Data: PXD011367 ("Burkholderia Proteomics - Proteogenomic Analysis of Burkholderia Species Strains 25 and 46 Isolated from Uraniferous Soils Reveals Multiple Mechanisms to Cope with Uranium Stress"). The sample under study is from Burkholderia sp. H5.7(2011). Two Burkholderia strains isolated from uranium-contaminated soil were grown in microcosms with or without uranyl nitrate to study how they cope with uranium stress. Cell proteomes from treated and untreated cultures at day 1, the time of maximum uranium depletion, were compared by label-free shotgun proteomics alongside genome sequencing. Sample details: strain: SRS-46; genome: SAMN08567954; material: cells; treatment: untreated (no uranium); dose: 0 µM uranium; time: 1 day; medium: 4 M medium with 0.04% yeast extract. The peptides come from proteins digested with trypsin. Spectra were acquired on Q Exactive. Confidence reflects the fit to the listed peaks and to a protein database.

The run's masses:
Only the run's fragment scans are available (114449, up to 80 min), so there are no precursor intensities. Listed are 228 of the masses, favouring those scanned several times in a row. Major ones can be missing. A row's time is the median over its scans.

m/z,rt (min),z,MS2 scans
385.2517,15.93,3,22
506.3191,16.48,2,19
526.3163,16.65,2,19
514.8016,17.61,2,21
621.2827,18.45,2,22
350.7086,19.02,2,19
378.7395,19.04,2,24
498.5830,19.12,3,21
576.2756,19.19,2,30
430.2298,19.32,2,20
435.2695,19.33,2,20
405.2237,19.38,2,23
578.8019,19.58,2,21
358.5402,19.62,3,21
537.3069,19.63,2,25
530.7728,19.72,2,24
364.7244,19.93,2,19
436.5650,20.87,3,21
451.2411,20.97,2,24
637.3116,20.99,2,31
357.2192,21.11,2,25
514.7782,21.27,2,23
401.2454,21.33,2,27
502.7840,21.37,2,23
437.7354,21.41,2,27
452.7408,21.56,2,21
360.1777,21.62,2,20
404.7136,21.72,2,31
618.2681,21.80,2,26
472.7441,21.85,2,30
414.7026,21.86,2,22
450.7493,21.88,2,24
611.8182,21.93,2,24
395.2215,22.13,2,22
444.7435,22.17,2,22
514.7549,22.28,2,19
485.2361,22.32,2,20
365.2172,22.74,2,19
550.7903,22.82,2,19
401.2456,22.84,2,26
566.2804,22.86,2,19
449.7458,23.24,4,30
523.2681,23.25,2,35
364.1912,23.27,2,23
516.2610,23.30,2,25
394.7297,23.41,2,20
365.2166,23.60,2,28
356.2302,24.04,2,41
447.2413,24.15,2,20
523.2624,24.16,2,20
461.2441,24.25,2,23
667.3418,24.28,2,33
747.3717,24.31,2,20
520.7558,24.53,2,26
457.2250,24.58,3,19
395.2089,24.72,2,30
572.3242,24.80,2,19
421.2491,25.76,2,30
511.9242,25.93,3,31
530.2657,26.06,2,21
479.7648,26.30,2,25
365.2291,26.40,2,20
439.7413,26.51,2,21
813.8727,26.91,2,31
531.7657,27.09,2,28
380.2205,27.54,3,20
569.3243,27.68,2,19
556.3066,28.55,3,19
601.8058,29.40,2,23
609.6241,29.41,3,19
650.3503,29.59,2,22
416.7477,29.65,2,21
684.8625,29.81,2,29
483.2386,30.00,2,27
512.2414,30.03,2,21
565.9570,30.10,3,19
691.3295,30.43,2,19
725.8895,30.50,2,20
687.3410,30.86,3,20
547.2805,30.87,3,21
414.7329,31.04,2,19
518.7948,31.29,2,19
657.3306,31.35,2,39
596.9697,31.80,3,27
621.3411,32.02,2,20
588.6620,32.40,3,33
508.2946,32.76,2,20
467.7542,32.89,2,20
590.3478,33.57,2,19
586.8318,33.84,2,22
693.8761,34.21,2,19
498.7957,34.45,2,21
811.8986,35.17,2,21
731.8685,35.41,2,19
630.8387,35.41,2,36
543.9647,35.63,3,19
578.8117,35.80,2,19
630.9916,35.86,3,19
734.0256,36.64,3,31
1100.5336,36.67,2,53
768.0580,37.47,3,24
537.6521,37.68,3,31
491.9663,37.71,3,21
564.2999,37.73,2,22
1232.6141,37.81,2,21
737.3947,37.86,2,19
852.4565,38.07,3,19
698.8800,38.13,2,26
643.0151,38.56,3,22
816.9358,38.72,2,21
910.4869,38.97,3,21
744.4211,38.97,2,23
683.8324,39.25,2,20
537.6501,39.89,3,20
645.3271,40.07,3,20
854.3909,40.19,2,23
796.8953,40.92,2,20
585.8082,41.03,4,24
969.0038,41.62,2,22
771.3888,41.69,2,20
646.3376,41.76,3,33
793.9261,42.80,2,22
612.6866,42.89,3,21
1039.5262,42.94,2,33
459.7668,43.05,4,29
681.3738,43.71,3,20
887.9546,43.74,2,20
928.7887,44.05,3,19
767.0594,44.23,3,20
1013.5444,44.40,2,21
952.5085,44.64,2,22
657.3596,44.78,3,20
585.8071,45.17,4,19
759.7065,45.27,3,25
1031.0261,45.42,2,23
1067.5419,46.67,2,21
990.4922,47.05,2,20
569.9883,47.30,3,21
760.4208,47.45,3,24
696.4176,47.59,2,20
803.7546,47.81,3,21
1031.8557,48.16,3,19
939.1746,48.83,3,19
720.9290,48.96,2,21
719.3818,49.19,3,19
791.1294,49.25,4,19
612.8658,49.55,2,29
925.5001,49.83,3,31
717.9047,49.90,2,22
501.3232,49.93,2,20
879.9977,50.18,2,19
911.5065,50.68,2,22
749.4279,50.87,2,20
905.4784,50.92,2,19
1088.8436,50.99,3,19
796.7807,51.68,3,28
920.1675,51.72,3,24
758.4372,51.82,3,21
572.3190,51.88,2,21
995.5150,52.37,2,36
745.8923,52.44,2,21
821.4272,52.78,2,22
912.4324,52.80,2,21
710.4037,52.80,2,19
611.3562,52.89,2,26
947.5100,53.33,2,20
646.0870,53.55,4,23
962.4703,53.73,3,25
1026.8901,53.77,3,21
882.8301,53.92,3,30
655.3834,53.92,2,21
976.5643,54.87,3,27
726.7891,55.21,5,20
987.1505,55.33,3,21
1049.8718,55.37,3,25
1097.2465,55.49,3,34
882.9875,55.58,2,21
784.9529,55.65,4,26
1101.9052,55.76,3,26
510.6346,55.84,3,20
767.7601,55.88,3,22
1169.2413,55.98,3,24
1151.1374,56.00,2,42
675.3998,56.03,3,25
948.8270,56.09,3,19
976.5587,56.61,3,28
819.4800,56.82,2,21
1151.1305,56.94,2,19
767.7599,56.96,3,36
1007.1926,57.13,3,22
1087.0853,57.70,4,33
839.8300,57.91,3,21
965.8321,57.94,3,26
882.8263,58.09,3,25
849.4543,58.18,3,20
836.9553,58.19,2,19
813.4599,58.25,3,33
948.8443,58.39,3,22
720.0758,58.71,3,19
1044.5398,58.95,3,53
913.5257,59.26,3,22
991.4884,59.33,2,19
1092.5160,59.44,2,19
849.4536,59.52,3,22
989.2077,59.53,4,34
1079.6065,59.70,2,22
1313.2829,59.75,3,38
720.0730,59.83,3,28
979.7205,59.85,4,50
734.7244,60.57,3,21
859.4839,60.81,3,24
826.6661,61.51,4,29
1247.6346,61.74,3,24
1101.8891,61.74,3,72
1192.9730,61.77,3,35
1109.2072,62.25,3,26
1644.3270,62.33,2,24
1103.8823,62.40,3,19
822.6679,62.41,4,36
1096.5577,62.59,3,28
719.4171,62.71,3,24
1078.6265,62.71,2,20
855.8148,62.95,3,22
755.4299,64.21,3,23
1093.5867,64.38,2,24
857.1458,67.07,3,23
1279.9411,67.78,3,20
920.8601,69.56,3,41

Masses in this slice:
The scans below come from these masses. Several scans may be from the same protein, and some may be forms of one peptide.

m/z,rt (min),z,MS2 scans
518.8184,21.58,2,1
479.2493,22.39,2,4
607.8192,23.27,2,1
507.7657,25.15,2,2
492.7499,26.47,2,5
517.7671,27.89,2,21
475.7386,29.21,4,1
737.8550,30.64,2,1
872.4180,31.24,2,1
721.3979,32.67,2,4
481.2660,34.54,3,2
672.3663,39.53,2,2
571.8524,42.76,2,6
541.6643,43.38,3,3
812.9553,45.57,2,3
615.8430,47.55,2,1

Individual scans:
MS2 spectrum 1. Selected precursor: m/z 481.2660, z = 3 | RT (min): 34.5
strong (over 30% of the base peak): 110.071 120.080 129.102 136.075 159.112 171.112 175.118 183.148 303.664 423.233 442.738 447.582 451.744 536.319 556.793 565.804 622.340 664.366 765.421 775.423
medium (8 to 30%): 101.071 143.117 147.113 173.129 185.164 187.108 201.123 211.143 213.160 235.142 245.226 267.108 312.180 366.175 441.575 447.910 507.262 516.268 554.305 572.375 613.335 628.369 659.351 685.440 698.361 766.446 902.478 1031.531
Peptide: TPIVEHTQLFTR
Estimated confidence: 0.99
Could also be: nothing close
Ion assignments: 101.07 -> imm. Q; 110.07 -> imm. H; 120.08 -> imm. F; 171.11 -> a(2); 175.12 -> y(1); 183.15 -> internal PI-28; 185.16 -> internal IV-28; 211.14 -> internal PI; 213.16 -> internal IV; 267.11 -> internal EH; 366.18 -> internal VEH; 423.23 -> y(3); 442.74 -> y(7)-18(2+); 447.58 -> y(11)(3+); 451.74 -> y(7)(2+); 507.26 -> y(8)-18(2+); 516.27 -> y(8)(2+); 536.32 -> y(4); 556.79 -> y(9)-18(2+); 565.80 -> y(9)(2+); 613.34 -> y(10)-18(2+); 622.34 -> y(10)(2+); 659.35 -> b(6)-18; 664.37 -> y(5); 765.42 -> y(6); 902.48 -> y(7); 1031.53 -> y(8)

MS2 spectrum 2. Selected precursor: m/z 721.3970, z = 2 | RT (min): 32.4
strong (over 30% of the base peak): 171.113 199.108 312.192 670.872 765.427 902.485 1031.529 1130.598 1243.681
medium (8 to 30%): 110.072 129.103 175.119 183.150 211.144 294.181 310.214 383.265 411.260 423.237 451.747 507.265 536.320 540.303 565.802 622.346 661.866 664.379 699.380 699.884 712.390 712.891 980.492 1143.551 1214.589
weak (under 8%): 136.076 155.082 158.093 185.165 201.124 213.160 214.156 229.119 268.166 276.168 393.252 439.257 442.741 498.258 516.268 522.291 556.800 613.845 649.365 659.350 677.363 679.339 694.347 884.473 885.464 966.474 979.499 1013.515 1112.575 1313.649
The same neutral mass as scan 1, at another charge, but 2 min earlier. Shared peaks include scan 1's y(5), y(6), y(7), y(7)(2+), y(8), y(8)(2+), y(9)(2+) and y(10)(2+).
Peptide: TPIVEHTQLFTR
Estimated confidence: 0.99
Could also be: nothing close
Ion assignments: 110.07 -> imm. H; 158.09 -> y(1)-17; 171.11 -> a(2); 175.12 -> y(1); 183.15 -> internal PI-28; 185.17 -> internal IV-28; 199.11 -> b(2); 201.12 -> internal VE-28; 211.14 -> internal PI; 213.16 -> internal IV; 229.12 -> internal VE; 276.17 -> y(2); 294.18 -> b(3)-18; 310.21 -> internal PIV; 312.19 -> b(3); 383.27 -> a(4); 393.25 -> b(4)-18; 411.26 -> b(4); 423.24 -> y(3); 439.26 -> internal PIVE; 442.74 -> y(7)-18(2+); 451.75 -> y(7)(2+); 507.27 -> y(8)-18(2+); 516.27 -> y(8)(2+); 522.29 -> b(5)-18; 536.32 -> y(4); 540.30 -> b(5); 556.80 -> y(9)-18(2+); 565.80 -> y(9)(2+); 622.35 -> y(10)(2+); 649.37 -> a(6); 659.35 -> b(6)-18; 661.87 -> y(11)-18(2+); 664.38 -> y(5); 670.87 -> y(11)(2+); 677.36 -> b(6); 712.39 -> p-18(2+); 712.89 -> p-18(2+) M+1; 765.43 -> y(6); 884.47 -> y(7)-18; 885.46 -> y(7)-17; 902.49 -> y(7); 1013.52 -> y(8)-18; 1031.53 -> y(8); 1130.60 -> y(9); 1243.68 -> y(10)

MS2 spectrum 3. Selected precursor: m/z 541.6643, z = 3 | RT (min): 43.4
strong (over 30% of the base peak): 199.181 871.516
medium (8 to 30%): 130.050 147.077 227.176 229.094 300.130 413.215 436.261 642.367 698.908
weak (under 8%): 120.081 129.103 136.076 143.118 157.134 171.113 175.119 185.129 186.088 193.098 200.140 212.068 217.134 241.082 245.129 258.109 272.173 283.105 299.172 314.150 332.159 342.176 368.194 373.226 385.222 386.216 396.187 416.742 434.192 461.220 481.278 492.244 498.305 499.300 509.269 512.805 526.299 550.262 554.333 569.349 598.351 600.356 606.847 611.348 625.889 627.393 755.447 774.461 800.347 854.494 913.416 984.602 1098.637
Peptide: LLLANNIPFKINPR
Estimated confidence: 0.99
Could also be: nothing close
Ion assignments: 120.08 -> imm. F; 157.13 -> internal LA-28; 175.12 -> y(1); 185.13 -> internal LA; 186.09 -> internal AN; 199.18 -> a(2); 217.13 -> internal PF-28; 227.18 -> b(2); 229.09 -> internal NN; 245.13 -> internal PF; 272.17 -> y(2); 299.17 -> internal LAN; 300.13 -> internal ANN; 342.18 -> internal NNI; 373.23 -> internal PFK; 386.22 -> y(3); 413.22 -> internal LANN; 436.26 -> y(7)(2+); 499.30 -> y(4); 554.33 -> b(10)-17(2+); 606.85 -> y(10)(2+); 627.39 -> y(5); 642.37 -> y(11)(2+); 698.91 -> y(12)(2+); 755.45 -> y(13)(2+); 774.46 -> y(6); 854.49 -> y(7)-17; 871.52 -> y(7); 984.60 -> y(8); 1098.64 -> y(9)

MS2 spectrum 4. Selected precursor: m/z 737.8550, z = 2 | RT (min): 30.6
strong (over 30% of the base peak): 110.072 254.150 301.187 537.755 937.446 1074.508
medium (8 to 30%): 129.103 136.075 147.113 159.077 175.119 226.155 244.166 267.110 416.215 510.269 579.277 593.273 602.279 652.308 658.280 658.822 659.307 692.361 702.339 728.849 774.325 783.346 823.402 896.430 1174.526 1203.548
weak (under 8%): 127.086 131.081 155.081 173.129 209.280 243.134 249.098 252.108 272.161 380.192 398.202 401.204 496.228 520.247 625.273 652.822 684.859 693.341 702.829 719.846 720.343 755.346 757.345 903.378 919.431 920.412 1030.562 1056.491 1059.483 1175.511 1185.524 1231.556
Peptide: ASIEHNMLYDGPK
Estimated confidence: 0.99
Could also be: nothing close
Ion assignments: 110.07 -> imm. H; 127.09 -> internal GP-28; 129.10 -> y(1)-18; 131.08 -> a(2); 136.08 -> imm. Y; 147.11 -> y(1); 155.08 -> internal GP; 159.08 -> b(2); 226.16 -> y(2)-18; 243.13 -> internal IE; 244.17 -> y(2); 249.10 -> internal EH-18; 252.11 -> internal HN; 254.15 -> b(3)-18; 267.11 -> internal EH; 272.16 -> b(3); 301.19 -> y(3); 380.19 -> internal IEH; 398.20 -> y(4)-18; 401.20 -> b(4); 416.22 -> y(4); 520.25 -> b(5)-18; 537.76 -> y(9)(2+); 579.28 -> y(5); 593.27 -> y(10)-18(2+); 602.28 -> y(10)(2+); 652.31 -> b(6); 658.82 -> y(11)(2+); 692.36 -> y(6); 702.34 -> y(12)(2+); 728.85 -> p-18(2+); 755.35 -> a(7); 783.35 -> b(7); 823.40 -> y(7); 896.43 -> b(8); 919.43 -> y(8)-18; 920.41 -> y(8)-17; 937.45 -> y(8); 1056.49 -> y(9)-18; 1074.51 -> y(9); 1174.53 -> b(10); 1203.55 -> y(10); 1231.56 -> b(11)

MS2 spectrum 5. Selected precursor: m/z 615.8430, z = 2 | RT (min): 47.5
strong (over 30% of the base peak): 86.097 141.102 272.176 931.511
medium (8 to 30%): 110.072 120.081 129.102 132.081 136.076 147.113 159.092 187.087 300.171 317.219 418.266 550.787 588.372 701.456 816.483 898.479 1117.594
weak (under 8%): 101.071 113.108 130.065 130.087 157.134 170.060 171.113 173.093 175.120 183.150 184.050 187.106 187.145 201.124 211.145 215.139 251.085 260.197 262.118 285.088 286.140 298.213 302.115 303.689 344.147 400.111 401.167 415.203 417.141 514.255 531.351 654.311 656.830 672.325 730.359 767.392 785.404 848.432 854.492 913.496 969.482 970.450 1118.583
Peptide: LWDDLGLTGIK
Estimated confidence: 0.99
Could also be: nothing close
Ion assignments: 86.10 -> imm. L/I; 129.10 -> y(1)-18; 130.09 -> y(1)-17; 147.11 -> y(1); 159.09 -> imm. W; 171.11 -> internal LG; 187.15 -> internal LT-28; 215.14 -> internal LT; 260.20 -> y(2); 272.18 -> a(2); 286.14 -> internal DLG; 300.17 -> b(2); 302.12 -> internal WD; 317.22 -> y(3); 344.15 -> internal DDL; 401.17 -> internal DDLG; 415.20 -> b(3); 417.14 -> internal WDD; 418.27 -> y(4); 531.35 -> y(5); 550.79 -> y(10)-17(2+); 588.37 -> y(6); 701.46 -> y(7); 816.48 -> y(8); 913.50 -> y(9)-18; 931.51 -> y(9); 1117.59 -> y(10)

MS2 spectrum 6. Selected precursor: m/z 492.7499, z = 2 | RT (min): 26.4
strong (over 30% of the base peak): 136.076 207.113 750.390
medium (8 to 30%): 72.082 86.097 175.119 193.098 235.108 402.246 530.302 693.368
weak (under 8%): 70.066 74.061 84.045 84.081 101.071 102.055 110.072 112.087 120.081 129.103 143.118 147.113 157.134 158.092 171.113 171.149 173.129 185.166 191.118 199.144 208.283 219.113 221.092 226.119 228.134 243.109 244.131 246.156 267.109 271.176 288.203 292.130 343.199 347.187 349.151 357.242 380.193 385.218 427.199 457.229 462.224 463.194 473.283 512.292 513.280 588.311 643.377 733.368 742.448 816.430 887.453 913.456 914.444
Peptide: AYGYQNIR
Estimated confidence: 0.99
Could also be: nothing close
Ion assignments: 84.05 -> imm. Q-17; 86.10 -> imm. L/I; 101.07 -> imm. Q; 112.09 -> imm. R-17; 136.08 -> imm. Y; 158.09 -> y(1)-17; 175.12 -> y(1); 193.10 -> internal YG-28; 207.11 -> a(2); 221.09 -> internal YG; 228.13 -> internal NI; 235.11 -> b(2); 243.11 -> internal QN; 271.18 -> y(2)-17; 288.20 -> y(2); 292.13 -> b(3); 347.19 -> y(5)(2+); 349.15 -> internal GYQ; 385.22 -> y(3)-17; 402.25 -> y(3); 457.23 -> y(7)(2+); 463.19 -> internal GYQN; 512.29 -> y(4)-18; 513.28 -> y(4)-17; 530.30 -> y(4); 693.37 -> y(5); 733.37 -> y(6)-17; 750.39 -> y(6); 913.46 -> y(7)
Probably co-isolated: GSVVLPAGTGK/2 at m/z 493.29, with 147.11 -> y(1); 244.13 -> b(3); 343.20 -> b(4); 643.38 -> y(7); 742.45 -> y(8)

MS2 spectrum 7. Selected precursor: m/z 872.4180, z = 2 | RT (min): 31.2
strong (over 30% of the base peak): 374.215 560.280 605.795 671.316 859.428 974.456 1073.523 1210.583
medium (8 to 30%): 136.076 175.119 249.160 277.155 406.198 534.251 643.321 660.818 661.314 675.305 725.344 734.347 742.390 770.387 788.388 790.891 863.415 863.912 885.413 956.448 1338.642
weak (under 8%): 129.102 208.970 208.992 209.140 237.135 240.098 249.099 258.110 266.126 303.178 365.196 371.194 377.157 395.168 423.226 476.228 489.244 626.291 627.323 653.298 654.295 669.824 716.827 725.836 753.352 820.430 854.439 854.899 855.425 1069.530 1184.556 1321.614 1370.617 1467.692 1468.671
Peptide: YLEQHVDALDADAQR
Estimated confidence: 0.99
Could also be: nothing close
Ion assignments: 136.08 -> imm. Y; 175.12 -> y(1); 209.14 -> internal HV-28; 237.14 -> internal HV; 240.10 -> internal EQ-18; 249.16 -> a(2); 258.11 -> internal EQ; 266.13 -> internal QH; 277.16 -> b(2); 303.18 -> y(2); 365.20 -> internal QHV; 371.19 -> internal LEQ; 374.22 -> y(3); 377.16 -> internal EQH-18; 395.17 -> internal EQH; 406.20 -> b(3); 489.24 -> y(4); 560.28 -> y(5); 605.80 -> y(11)(2+); 643.32 -> a(5); 654.30 -> b(5)-17; 660.82 -> y(12)-18(2+); 661.31 -> y(12)-17(2+); 669.82 -> y(12)(2+); 671.32 -> b(5); 675.31 -> y(6); 725.34 -> y(13)-18(2+); 725.84 -> y(13)-17(2+); 734.35 -> y(13)(2+); 742.39 -> a(6); 753.35 -> b(6)-17; 770.39 -> b(6); 788.39 -> y(7); 790.89 -> y(14)(2+); 859.43 -> y(8); 863.42 -> p-18(2+); 863.91 -> p-17(2+); 885.41 -> b(7); 956.45 -> b(8); 974.46 -> y(9); 1069.53 -> b(9); 1073.52 -> y(10); 1184.56 -> b(10); 1210.58 -> y(11); 1321.61 -> y(12)-17; 1338.64 -> y(12); 1370.62 -> b(12); 1467.69 -> y(13)

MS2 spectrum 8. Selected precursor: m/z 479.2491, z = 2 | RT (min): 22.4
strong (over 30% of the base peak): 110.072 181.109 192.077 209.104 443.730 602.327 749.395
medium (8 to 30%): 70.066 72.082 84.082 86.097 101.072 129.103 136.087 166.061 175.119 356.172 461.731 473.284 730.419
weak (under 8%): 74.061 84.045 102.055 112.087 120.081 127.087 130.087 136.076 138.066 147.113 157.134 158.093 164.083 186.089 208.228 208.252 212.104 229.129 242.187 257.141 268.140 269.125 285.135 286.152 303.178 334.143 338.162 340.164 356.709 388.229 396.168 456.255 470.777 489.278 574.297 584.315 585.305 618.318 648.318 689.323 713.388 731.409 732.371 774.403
Peptide: AHFEGLQR
Estimated confidence: 0.99
Could also be: nothing close
Ion assignments: 84.05 -> imm. E-18; 86.10 -> imm. L/I; 101.07 -> imm. Q; 102.06 -> imm. E; 110.07 -> imm. H; 112.09 -> imm. R-17; 120.08 -> imm. F; 158.09 -> y(1)-17; 175.12 -> y(1); 181.11 -> a(2); 209.10 -> b(2); 257.14 -> internal HF-28; 285.14 -> internal HF; 286.15 -> y(2)-17; 303.18 -> y(2); 338.16 -> b(3)-18; 356.17 -> b(3); 443.73 -> y(7)(2+); 456.26 -> y(4)-17; 473.28 -> y(4); 584.32 -> y(5)-18; 585.31 -> y(5)-17; 602.33 -> y(5); 732.37 -> y(6)-17; 749.40 -> y(6)

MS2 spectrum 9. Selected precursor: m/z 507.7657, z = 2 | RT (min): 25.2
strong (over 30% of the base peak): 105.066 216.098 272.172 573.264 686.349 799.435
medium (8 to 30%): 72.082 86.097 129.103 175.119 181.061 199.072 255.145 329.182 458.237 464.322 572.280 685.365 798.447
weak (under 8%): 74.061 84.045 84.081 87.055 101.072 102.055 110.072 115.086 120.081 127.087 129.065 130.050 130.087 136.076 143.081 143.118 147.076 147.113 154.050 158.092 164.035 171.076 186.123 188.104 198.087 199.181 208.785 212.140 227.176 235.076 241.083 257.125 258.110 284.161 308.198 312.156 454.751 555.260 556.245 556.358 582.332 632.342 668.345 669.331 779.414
Peptide: unknown
Part of the spectrum fits: SQILNGEPR/2 at m/z 507.27, with 175.12 -> y(1); 216.10 -> b(2); 272.17 -> y(2); 329.18 -> b(3); 458.24 -> y(4); 572.28 -> y(5); 685.37 -> y(6); 798.45 -> y(7)

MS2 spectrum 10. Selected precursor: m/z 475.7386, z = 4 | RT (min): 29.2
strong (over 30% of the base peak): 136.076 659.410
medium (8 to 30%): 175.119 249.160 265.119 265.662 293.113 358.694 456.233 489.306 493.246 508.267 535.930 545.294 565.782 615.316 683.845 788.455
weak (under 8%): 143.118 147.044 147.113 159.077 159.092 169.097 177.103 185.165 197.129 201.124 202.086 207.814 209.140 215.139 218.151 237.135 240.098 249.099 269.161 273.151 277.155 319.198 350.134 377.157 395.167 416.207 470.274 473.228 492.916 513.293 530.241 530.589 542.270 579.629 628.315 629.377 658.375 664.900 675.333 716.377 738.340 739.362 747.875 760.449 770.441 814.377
Against scan 7, this peptide measures about 156.10 Da heavier. Recurring here: that scan's b(2) and y(1). Shifted by that mass, divided by the ion's charge: scan 7's y(5) to 716.38 (y(6) here), y(11)(2+) to 683.85 (y(12)(2+) here), y(12)(2+) to 747.88 (y(13)(2+) here).
Peptide: YLEQHVDALDADAQRR
Estimated confidence: 0.99
Could also be: nothing close
Ion assignments: 136.08 -> imm. Y; 175.12 -> y(1); 209.14 -> internal HV-28; 237.14 -> internal HV; 249.16 -> a(2); 265.66 -> y(4)(2+); 277.16 -> b(2); 358.69 -> y(6)(2+); 377.16 -> internal EQH-18; 395.17 -> internal EQH; 416.21 -> y(7)(2+); 456.23 -> y(12)(3+); 508.27 -> y(9)(2+); 513.29 -> y(4)-17; 565.78 -> y(10)(2+); 579.63 -> y(15)(3+); 615.32 -> y(11)(2+); 628.32 -> y(5)-17; 675.33 -> y(12)-17(2+); 683.85 -> y(12)(2+); 716.38 -> y(6); 739.36 -> y(13)-17(2+); 747.88 -> y(13)(2+); 814.38 -> y(7)-17

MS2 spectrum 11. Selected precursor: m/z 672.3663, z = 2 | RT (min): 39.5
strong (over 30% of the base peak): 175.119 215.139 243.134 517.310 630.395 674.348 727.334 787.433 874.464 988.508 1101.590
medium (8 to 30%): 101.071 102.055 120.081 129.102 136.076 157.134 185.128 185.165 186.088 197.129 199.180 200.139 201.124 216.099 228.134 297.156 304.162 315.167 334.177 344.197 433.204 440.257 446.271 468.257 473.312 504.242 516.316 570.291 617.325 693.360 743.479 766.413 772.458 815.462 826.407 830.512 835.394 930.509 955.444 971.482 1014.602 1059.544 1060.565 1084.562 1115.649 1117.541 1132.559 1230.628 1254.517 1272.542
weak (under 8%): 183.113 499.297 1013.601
Peptide: LEINSLGLAEER
Estimated confidence: 0.99
Could also be: nothing close
Ion assignments: 102.06 -> imm. E; 157.13 -> internal LA-28; 175.12 -> y(1); 183.11 -> internal SL-18; 185.13 -> internal LA; 200.14 -> internal IN-28; 201.12 -> internal SL; 215.14 -> a(2); 228.13 -> internal IN; 243.13 -> b(2); 297.16 -> internal INS-18; 304.16 -> y(2); 315.17 -> internal INS; 433.20 -> y(3); 504.24 -> y(4); 617.33 -> y(5); 674.35 -> y(6); 787.43 -> y(7); 874.46 -> y(8); 971.48 -> y(9)-17; 988.51 -> y(9); 1084.56 -> y(10)-17; 1101.59 -> y(10); 1230.63 -> y(11)

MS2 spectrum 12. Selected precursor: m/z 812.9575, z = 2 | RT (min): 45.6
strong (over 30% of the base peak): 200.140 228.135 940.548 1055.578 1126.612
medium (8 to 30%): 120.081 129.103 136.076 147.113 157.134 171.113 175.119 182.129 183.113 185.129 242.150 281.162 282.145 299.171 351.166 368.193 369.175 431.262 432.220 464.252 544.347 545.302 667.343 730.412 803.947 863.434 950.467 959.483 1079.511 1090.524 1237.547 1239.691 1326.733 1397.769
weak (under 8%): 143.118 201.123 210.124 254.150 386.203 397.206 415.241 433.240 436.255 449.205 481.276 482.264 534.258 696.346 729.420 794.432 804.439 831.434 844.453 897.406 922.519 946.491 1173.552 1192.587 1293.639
Peptide: QVASLADPIGEIGNLK
Estimated confidence: 0.99
Could also be: nothing close
Ion assignments: 129.10 -> y(1)-18; 147.11 -> y(1); 157.13 -> internal LA-28; 183.11 -> internal SL-18; 185.13 -> internal LA; 200.14 -> a(2); 201.12 -> internal SL; 210.12 -> b(2)-18; 228.14 -> b(2); 281.16 -> b(3)-18; 282.15 -> b(3)-17; 299.17 -> b(3); 368.19 -> b(4)-18; 369.18 -> b(4)-17; 386.20 -> b(4); 397.21 -> internal LADP; 431.26 -> y(4); 481.28 -> b(5)-18; 482.26 -> b(5)-17; 544.35 -> y(5); 667.34 -> b(7)-18; 730.41 -> y(7); 803.95 -> p-18(2+); 804.44 -> p-17(2+); 940.55 -> y(9); 1055.58 -> y(10); 1126.61 -> y(11); 1239.69 -> y(12); 1326.73 -> y(13); 1397.77 -> y(14)
Probably co-isolated: AVAFM(ox)MDDALLAGER/2 at m/z 813.39, with 171.11 -> b(2); 175.12 -> y(1); 242.15 -> b(3); 432.22 -> y(4); 545.30 -> y(5); 844.45 -> y(8); 959.48 -> y(9); 1090.52 -> y(10)

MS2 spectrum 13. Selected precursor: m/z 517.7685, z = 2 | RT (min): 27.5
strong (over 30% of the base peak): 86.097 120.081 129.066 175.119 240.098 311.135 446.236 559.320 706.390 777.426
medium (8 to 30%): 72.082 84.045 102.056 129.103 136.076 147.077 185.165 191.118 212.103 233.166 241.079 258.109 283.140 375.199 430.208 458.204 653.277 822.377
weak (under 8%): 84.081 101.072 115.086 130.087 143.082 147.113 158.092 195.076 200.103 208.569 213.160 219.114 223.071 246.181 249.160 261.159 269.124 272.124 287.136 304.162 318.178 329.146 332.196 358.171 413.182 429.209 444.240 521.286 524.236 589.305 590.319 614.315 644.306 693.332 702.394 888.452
Peptide: EQAFIAAER
Estimated confidence: 0.99
Could also be: nothing close
Ion assignments: 84.05 -> imm. E-18; 86.10 -> imm. L/I; 101.07 -> imm. Q; 102.06 -> a(1); 115.09 -> internal AA-28; 120.08 -> imm. F; 143.08 -> internal AA; 158.09 -> y(1)-17; 175.12 -> y(1); 191.12 -> internal AF-28; 200.10 -> internal QA; 219.11 -> internal AF; 233.17 -> internal FI-28; 240.10 -> b(2)-18; 241.08 -> b(2)-17; 258.11 -> b(2); 261.16 -> internal FI; 272.12 -> internal AAE; 287.14 -> y(2)-17; 304.16 -> y(2); 311.14 -> b(3)-18; 329.15 -> b(3); 332.20 -> internal AFI; 358.17 -> y(3)-17; 375.20 -> y(3); 429.21 -> y(4)-17; 444.24 -> y(8)-18(2+); 446.24 -> y(4); 458.20 -> b(4)-18; 559.32 -> y(5); 589.31 -> b(5); 706.39 -> y(6); 777.43 -> y(7); 888.45 -> y(8)-17

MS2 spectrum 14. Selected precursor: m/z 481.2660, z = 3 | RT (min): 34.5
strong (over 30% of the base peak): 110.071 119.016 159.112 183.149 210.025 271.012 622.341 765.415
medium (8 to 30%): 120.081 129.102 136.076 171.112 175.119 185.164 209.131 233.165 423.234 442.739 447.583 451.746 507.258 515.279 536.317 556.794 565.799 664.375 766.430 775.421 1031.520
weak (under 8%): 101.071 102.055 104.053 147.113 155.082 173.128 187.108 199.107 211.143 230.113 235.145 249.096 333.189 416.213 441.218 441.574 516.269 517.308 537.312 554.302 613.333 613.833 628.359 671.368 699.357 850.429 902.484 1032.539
Same precursor as scan 1 and at about the same time. Shared peaks include that scan's y(6), y(7), y(7)(2+), y(8), y(8)(2+), y(9)(2+), y(10)(2+) and y(11)(3+).
Peptide: TPIVEHTQLFTR
Estimated confidence: 0.99
Could also be: nothing close
Ion assignments: 101.07 -> imm. Q; 102.06 -> imm. E; 110.07 -> imm. H; 120.08 -> imm. F; 171.11 -> a(2); 175.12 -> y(1); 183.15 -> internal PI-28; 199.11 -> b(2); 211.14 -> internal PI; 230.11 -> internal TQ; 423.23 -> y(3); 442.74 -> y(7)-18(2+); 447.58 -> y(11)(3+); 451.75 -> y(7)(2+); 507.26 -> y(8)-18(2+); 516.27 -> y(8)(2+); 536.32 -> y(4); 556.79 -> y(9)-18(2+); 565.80 -> y(9)(2+); 613.33 -> y(10)-18(2+); 613.83 -> y(10)-17(2+); 622.34 -> y(10)(2+); 664.38 -> y(5); 765.42 -> y(6); 902.48 -> y(7); 1031.52 -> y(8)

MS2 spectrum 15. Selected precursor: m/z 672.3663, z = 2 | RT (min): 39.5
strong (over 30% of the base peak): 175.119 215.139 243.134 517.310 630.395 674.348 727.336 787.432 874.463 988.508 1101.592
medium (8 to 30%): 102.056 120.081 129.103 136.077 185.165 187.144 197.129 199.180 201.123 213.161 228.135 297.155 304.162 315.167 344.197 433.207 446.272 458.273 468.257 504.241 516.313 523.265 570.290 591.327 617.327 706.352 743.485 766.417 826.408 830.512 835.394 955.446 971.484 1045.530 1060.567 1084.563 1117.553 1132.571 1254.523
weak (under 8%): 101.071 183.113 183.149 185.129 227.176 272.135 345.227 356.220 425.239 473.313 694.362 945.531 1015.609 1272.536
The same precursor as scan 11 and at about the same time. Shared peaks include that scan's y(3), y(4), y(5), y(6), y(7), y(8), y(9) and y(10).
Peptide: LEINSLGLAEER
Estimated confidence: 0.99
Could also be: nothing close
Ion assignments: 102.06 -> imm. E; 175.12 -> y(1); 183.11 -> internal SL-18; 185.13 -> internal LA; 201.12 -> internal SL; 215.14 -> a(2); 228.14 -> internal IN; 243.13 -> b(2); 297.16 -> internal INS-18; 304.16 -> y(2); 315.17 -> internal INS; 356.22 -> b(3); 433.21 -> y(3); 504.24 -> y(4); 617.33 -> y(5); 674.35 -> y(6); 787.43 -> y(7); 874.46 -> y(8); 971.48 -> y(9)-17; 988.51 -> y(9); 1084.56 -> y(10)-17; 1101.59 -> y(10)
Probably co-isolated: VISPIEDTPAFR/2 at m/z 672.86, with 213.16 -> b(2); 591.33 -> y(5); 706.35 -> y(6); 835.39 -> y(7); 1045.53 -> y(9); 1132.57 -> y(10)

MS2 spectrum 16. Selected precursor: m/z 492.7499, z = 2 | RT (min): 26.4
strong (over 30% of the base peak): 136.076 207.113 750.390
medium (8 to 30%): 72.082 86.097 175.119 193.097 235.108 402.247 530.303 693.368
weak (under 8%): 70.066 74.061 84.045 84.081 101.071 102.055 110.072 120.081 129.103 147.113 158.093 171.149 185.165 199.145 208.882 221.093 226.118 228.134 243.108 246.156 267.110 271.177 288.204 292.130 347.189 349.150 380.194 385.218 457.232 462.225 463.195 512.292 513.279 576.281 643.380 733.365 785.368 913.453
The same precursor as scan 6 and at about the same time. Recurring here: scan 6's y(2), y(3), y(4), y(5), y(5)(2+), y(6), y(7) and y(7)(2+).
Peptide: AYGYQNIR
Estimated confidence: 0.99
Could also be: nothing close
Ion assignments: 84.05 -> imm. Q-17; 86.10 -> imm. L/I; 101.07 -> imm. Q; 136.08 -> imm. Y; 158.09 -> y(1)-17; 175.12 -> y(1); 193.10 -> internal YG-28; 207.11 -> a(2); 221.09 -> internal YG; 228.13 -> internal NI; 235.11 -> b(2); 243.11 -> internal QN; 271.18 -> y(2)-17; 288.20 -> y(2); 292.13 -> b(3); 347.19 -> y(5)(2+); 349.15 -> internal GYQ; 385.22 -> y(3)-17; 402.25 -> y(3); 457.23 -> y(7)(2+); 463.20 -> internal GYQN; 512.29 -> y(4)-18; 513.28 -> y(4)-17; 530.30 -> y(4); 693.37 -> y(5); 733.37 -> y(6)-17; 750.39 -> y(6); 913.45 -> y(7)

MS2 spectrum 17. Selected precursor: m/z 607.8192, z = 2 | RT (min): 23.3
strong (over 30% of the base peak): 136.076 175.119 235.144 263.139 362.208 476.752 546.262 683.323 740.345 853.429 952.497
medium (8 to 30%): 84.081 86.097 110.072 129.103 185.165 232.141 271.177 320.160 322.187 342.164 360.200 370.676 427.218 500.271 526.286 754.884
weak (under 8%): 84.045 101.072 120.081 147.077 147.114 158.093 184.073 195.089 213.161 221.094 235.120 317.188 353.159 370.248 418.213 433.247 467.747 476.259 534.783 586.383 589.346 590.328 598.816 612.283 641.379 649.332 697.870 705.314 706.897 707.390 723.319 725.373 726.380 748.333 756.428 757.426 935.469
Peptide: YVVLGHGEGRQ
Estimated confidence: 0.99
Could also be: nothing close
Ion assignments: 84.05 -> imm. E-18; 86.10 -> imm. L/I; 101.07 -> imm. Q; 110.07 -> imm. H; 136.08 -> imm. Y; 147.08 -> y(1); 185.17 -> internal VL-28; 195.09 -> internal GH; 213.16 -> internal VL; 235.14 -> a(2); 263.14 -> b(2); 342.16 -> y(6)(2+); 360.20 -> y(3); 362.21 -> b(3); 370.68 -> y(7)(2+); 418.21 -> y(8)-18(2+); 427.22 -> y(8)(2+); 467.75 -> y(9)-18(2+); 476.75 -> y(9)(2+); 526.29 -> y(10)(2+); 534.78 -> b(10)(2+); 546.26 -> y(5); 598.82 -> p-18(2+); 683.32 -> y(6); 723.32 -> y(7)-17; 740.35 -> y(7); 853.43 -> y(8); 935.47 -> y(9)-17; 952.50 -> y(9)

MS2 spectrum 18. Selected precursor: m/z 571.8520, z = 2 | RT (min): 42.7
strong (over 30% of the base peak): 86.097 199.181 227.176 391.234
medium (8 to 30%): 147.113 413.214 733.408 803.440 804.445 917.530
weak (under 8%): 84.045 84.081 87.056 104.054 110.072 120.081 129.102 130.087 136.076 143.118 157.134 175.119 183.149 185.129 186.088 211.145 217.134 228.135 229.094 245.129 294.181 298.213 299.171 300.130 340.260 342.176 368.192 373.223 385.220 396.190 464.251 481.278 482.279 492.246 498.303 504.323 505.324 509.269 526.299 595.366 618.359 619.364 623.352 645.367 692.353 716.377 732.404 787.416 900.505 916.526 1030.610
Compared with scan 3, the neutral mass is about 480.28 Da lighter. Shared peaks include scan 3's b(2). Shifted by that mass: scan 3's y(5) to 147.11 (y(1) here), y(6) to 294.18 (y(2) here), y(7) to 391.23 (y(3) here), y(8) to 504.32 (y(4) here), y(9) to 618.36 (y(5) here).
Peptide: LLLANNIPFK
Estimated confidence: 0.99
Could also be: nothing close
Ion assignments: 84.08 -> imm. K-17; 86.10 -> imm. L/I; 87.06 -> imm. N; 120.08 -> imm. F; 129.10 -> y(1)-18; 130.09 -> y(1)-17; 147.11 -> y(1); 157.13 -> internal LA-28; 183.15 -> internal IP-28; 185.13 -> internal LA; 186.09 -> internal AN; 199.18 -> a(2); 211.15 -> internal IP; 217.13 -> internal PF-28; 227.18 -> b(2); 228.14 -> internal NI; 229.09 -> internal NN; 245.13 -> internal PF; 294.18 -> y(2); 298.21 -> internal LLA; 299.17 -> internal LAN; 300.13 -> internal ANN; 340.26 -> b(3); 342.18 -> internal NNI; 373.22 -> y(3)-18; 391.23 -> y(3); 413.21 -> internal LANN; 504.32 -> y(4); 618.36 -> y(5); 732.40 -> y(6); 803.44 -> y(7); 916.53 -> y(8)

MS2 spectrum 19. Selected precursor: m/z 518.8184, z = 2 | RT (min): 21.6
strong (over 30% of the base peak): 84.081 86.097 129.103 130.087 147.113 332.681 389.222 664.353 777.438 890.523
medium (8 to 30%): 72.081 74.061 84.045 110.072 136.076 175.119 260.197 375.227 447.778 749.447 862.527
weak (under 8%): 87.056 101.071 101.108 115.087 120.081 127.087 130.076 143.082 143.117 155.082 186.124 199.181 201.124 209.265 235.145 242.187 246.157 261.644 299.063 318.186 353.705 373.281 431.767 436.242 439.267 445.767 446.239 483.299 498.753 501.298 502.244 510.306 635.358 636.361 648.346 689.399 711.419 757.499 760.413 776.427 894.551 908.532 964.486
Peptide: AAHRVELIK
Estimated confidence: 0.99
Could also be: nothing close
Ion assignments: 72.08 -> imm. V; 84.05 -> imm. E-18; 84.08 -> imm. K-17; 86.10 -> imm. L/I; 101.11 -> imm. K; 110.07 -> imm. H; 115.09 -> a(2); 129.10 -> y(1)-18; 130.09 -> y(1)-17; 143.08 -> b(2); 147.11 -> y(1); 242.19 -> y(2)-18; 260.20 -> y(2); 332.68 -> b(6)(2+); 373.28 -> y(3); 389.22 -> b(7)(2+); 436.24 -> b(4); 439.27 -> y(7)-17(2+); 445.77 -> b(8)(2+); 447.78 -> y(7)(2+); 483.30 -> y(8)(2+); 510.31 -> p-17(2+); 636.36 -> a(6); 664.35 -> b(6); 749.45 -> a(7); 757.50 -> y(6); 760.41 -> b(7)-17; 777.44 -> b(7); 862.53 -> a(8); 890.52 -> b(8); 894.55 -> y(7)

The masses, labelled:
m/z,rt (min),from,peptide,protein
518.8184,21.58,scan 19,AAHRVELIK,hisS
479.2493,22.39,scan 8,AHFEGLQR,hisS
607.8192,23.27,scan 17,YVVLGHGEGRQ,proA
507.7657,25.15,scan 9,no label,-
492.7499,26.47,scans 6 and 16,AYGYQNIR,hisS
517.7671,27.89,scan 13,EQAFIAAER,hisS
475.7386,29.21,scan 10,YLEQHVDALDADAQRR,a variant or close relative of hisS
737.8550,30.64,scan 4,ASIEHNMLYDGPK,hisS
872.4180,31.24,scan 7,YLEQHVDALDADAQR,a variant or close relative of hisS
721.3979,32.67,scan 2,TPIVEHTQLFTR,hisS
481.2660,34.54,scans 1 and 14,TPIVEHTQLFTR,hisS
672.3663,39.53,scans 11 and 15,LEINSLGLAEER,hisS
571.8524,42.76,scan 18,LLLANNIPFK,hisS
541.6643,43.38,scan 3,LLLANNIPFKINPR,hisS
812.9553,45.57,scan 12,QVASLADPIGEIGNLK,proA
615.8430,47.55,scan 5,LWDDLGLTGIK,hisS

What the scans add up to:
- Scans 1, 2, 3, 4, 5, 6, 7, 8, 10, 11, 13, 14, 15, 16, 18 and 19: 12 peptides of Histidine--tRNA ligase (hisS, A0AA89CDY4, Burkholderia cepacia) or of its close relatives.
- Scans 12 and 17: 2 peptides of Gamma-glutamyl phosphate reductase (proA, A0A2S8J3D9, Burkholderia cepacia). These scans cover residues 87-102 and 413-423 of its 423 residues.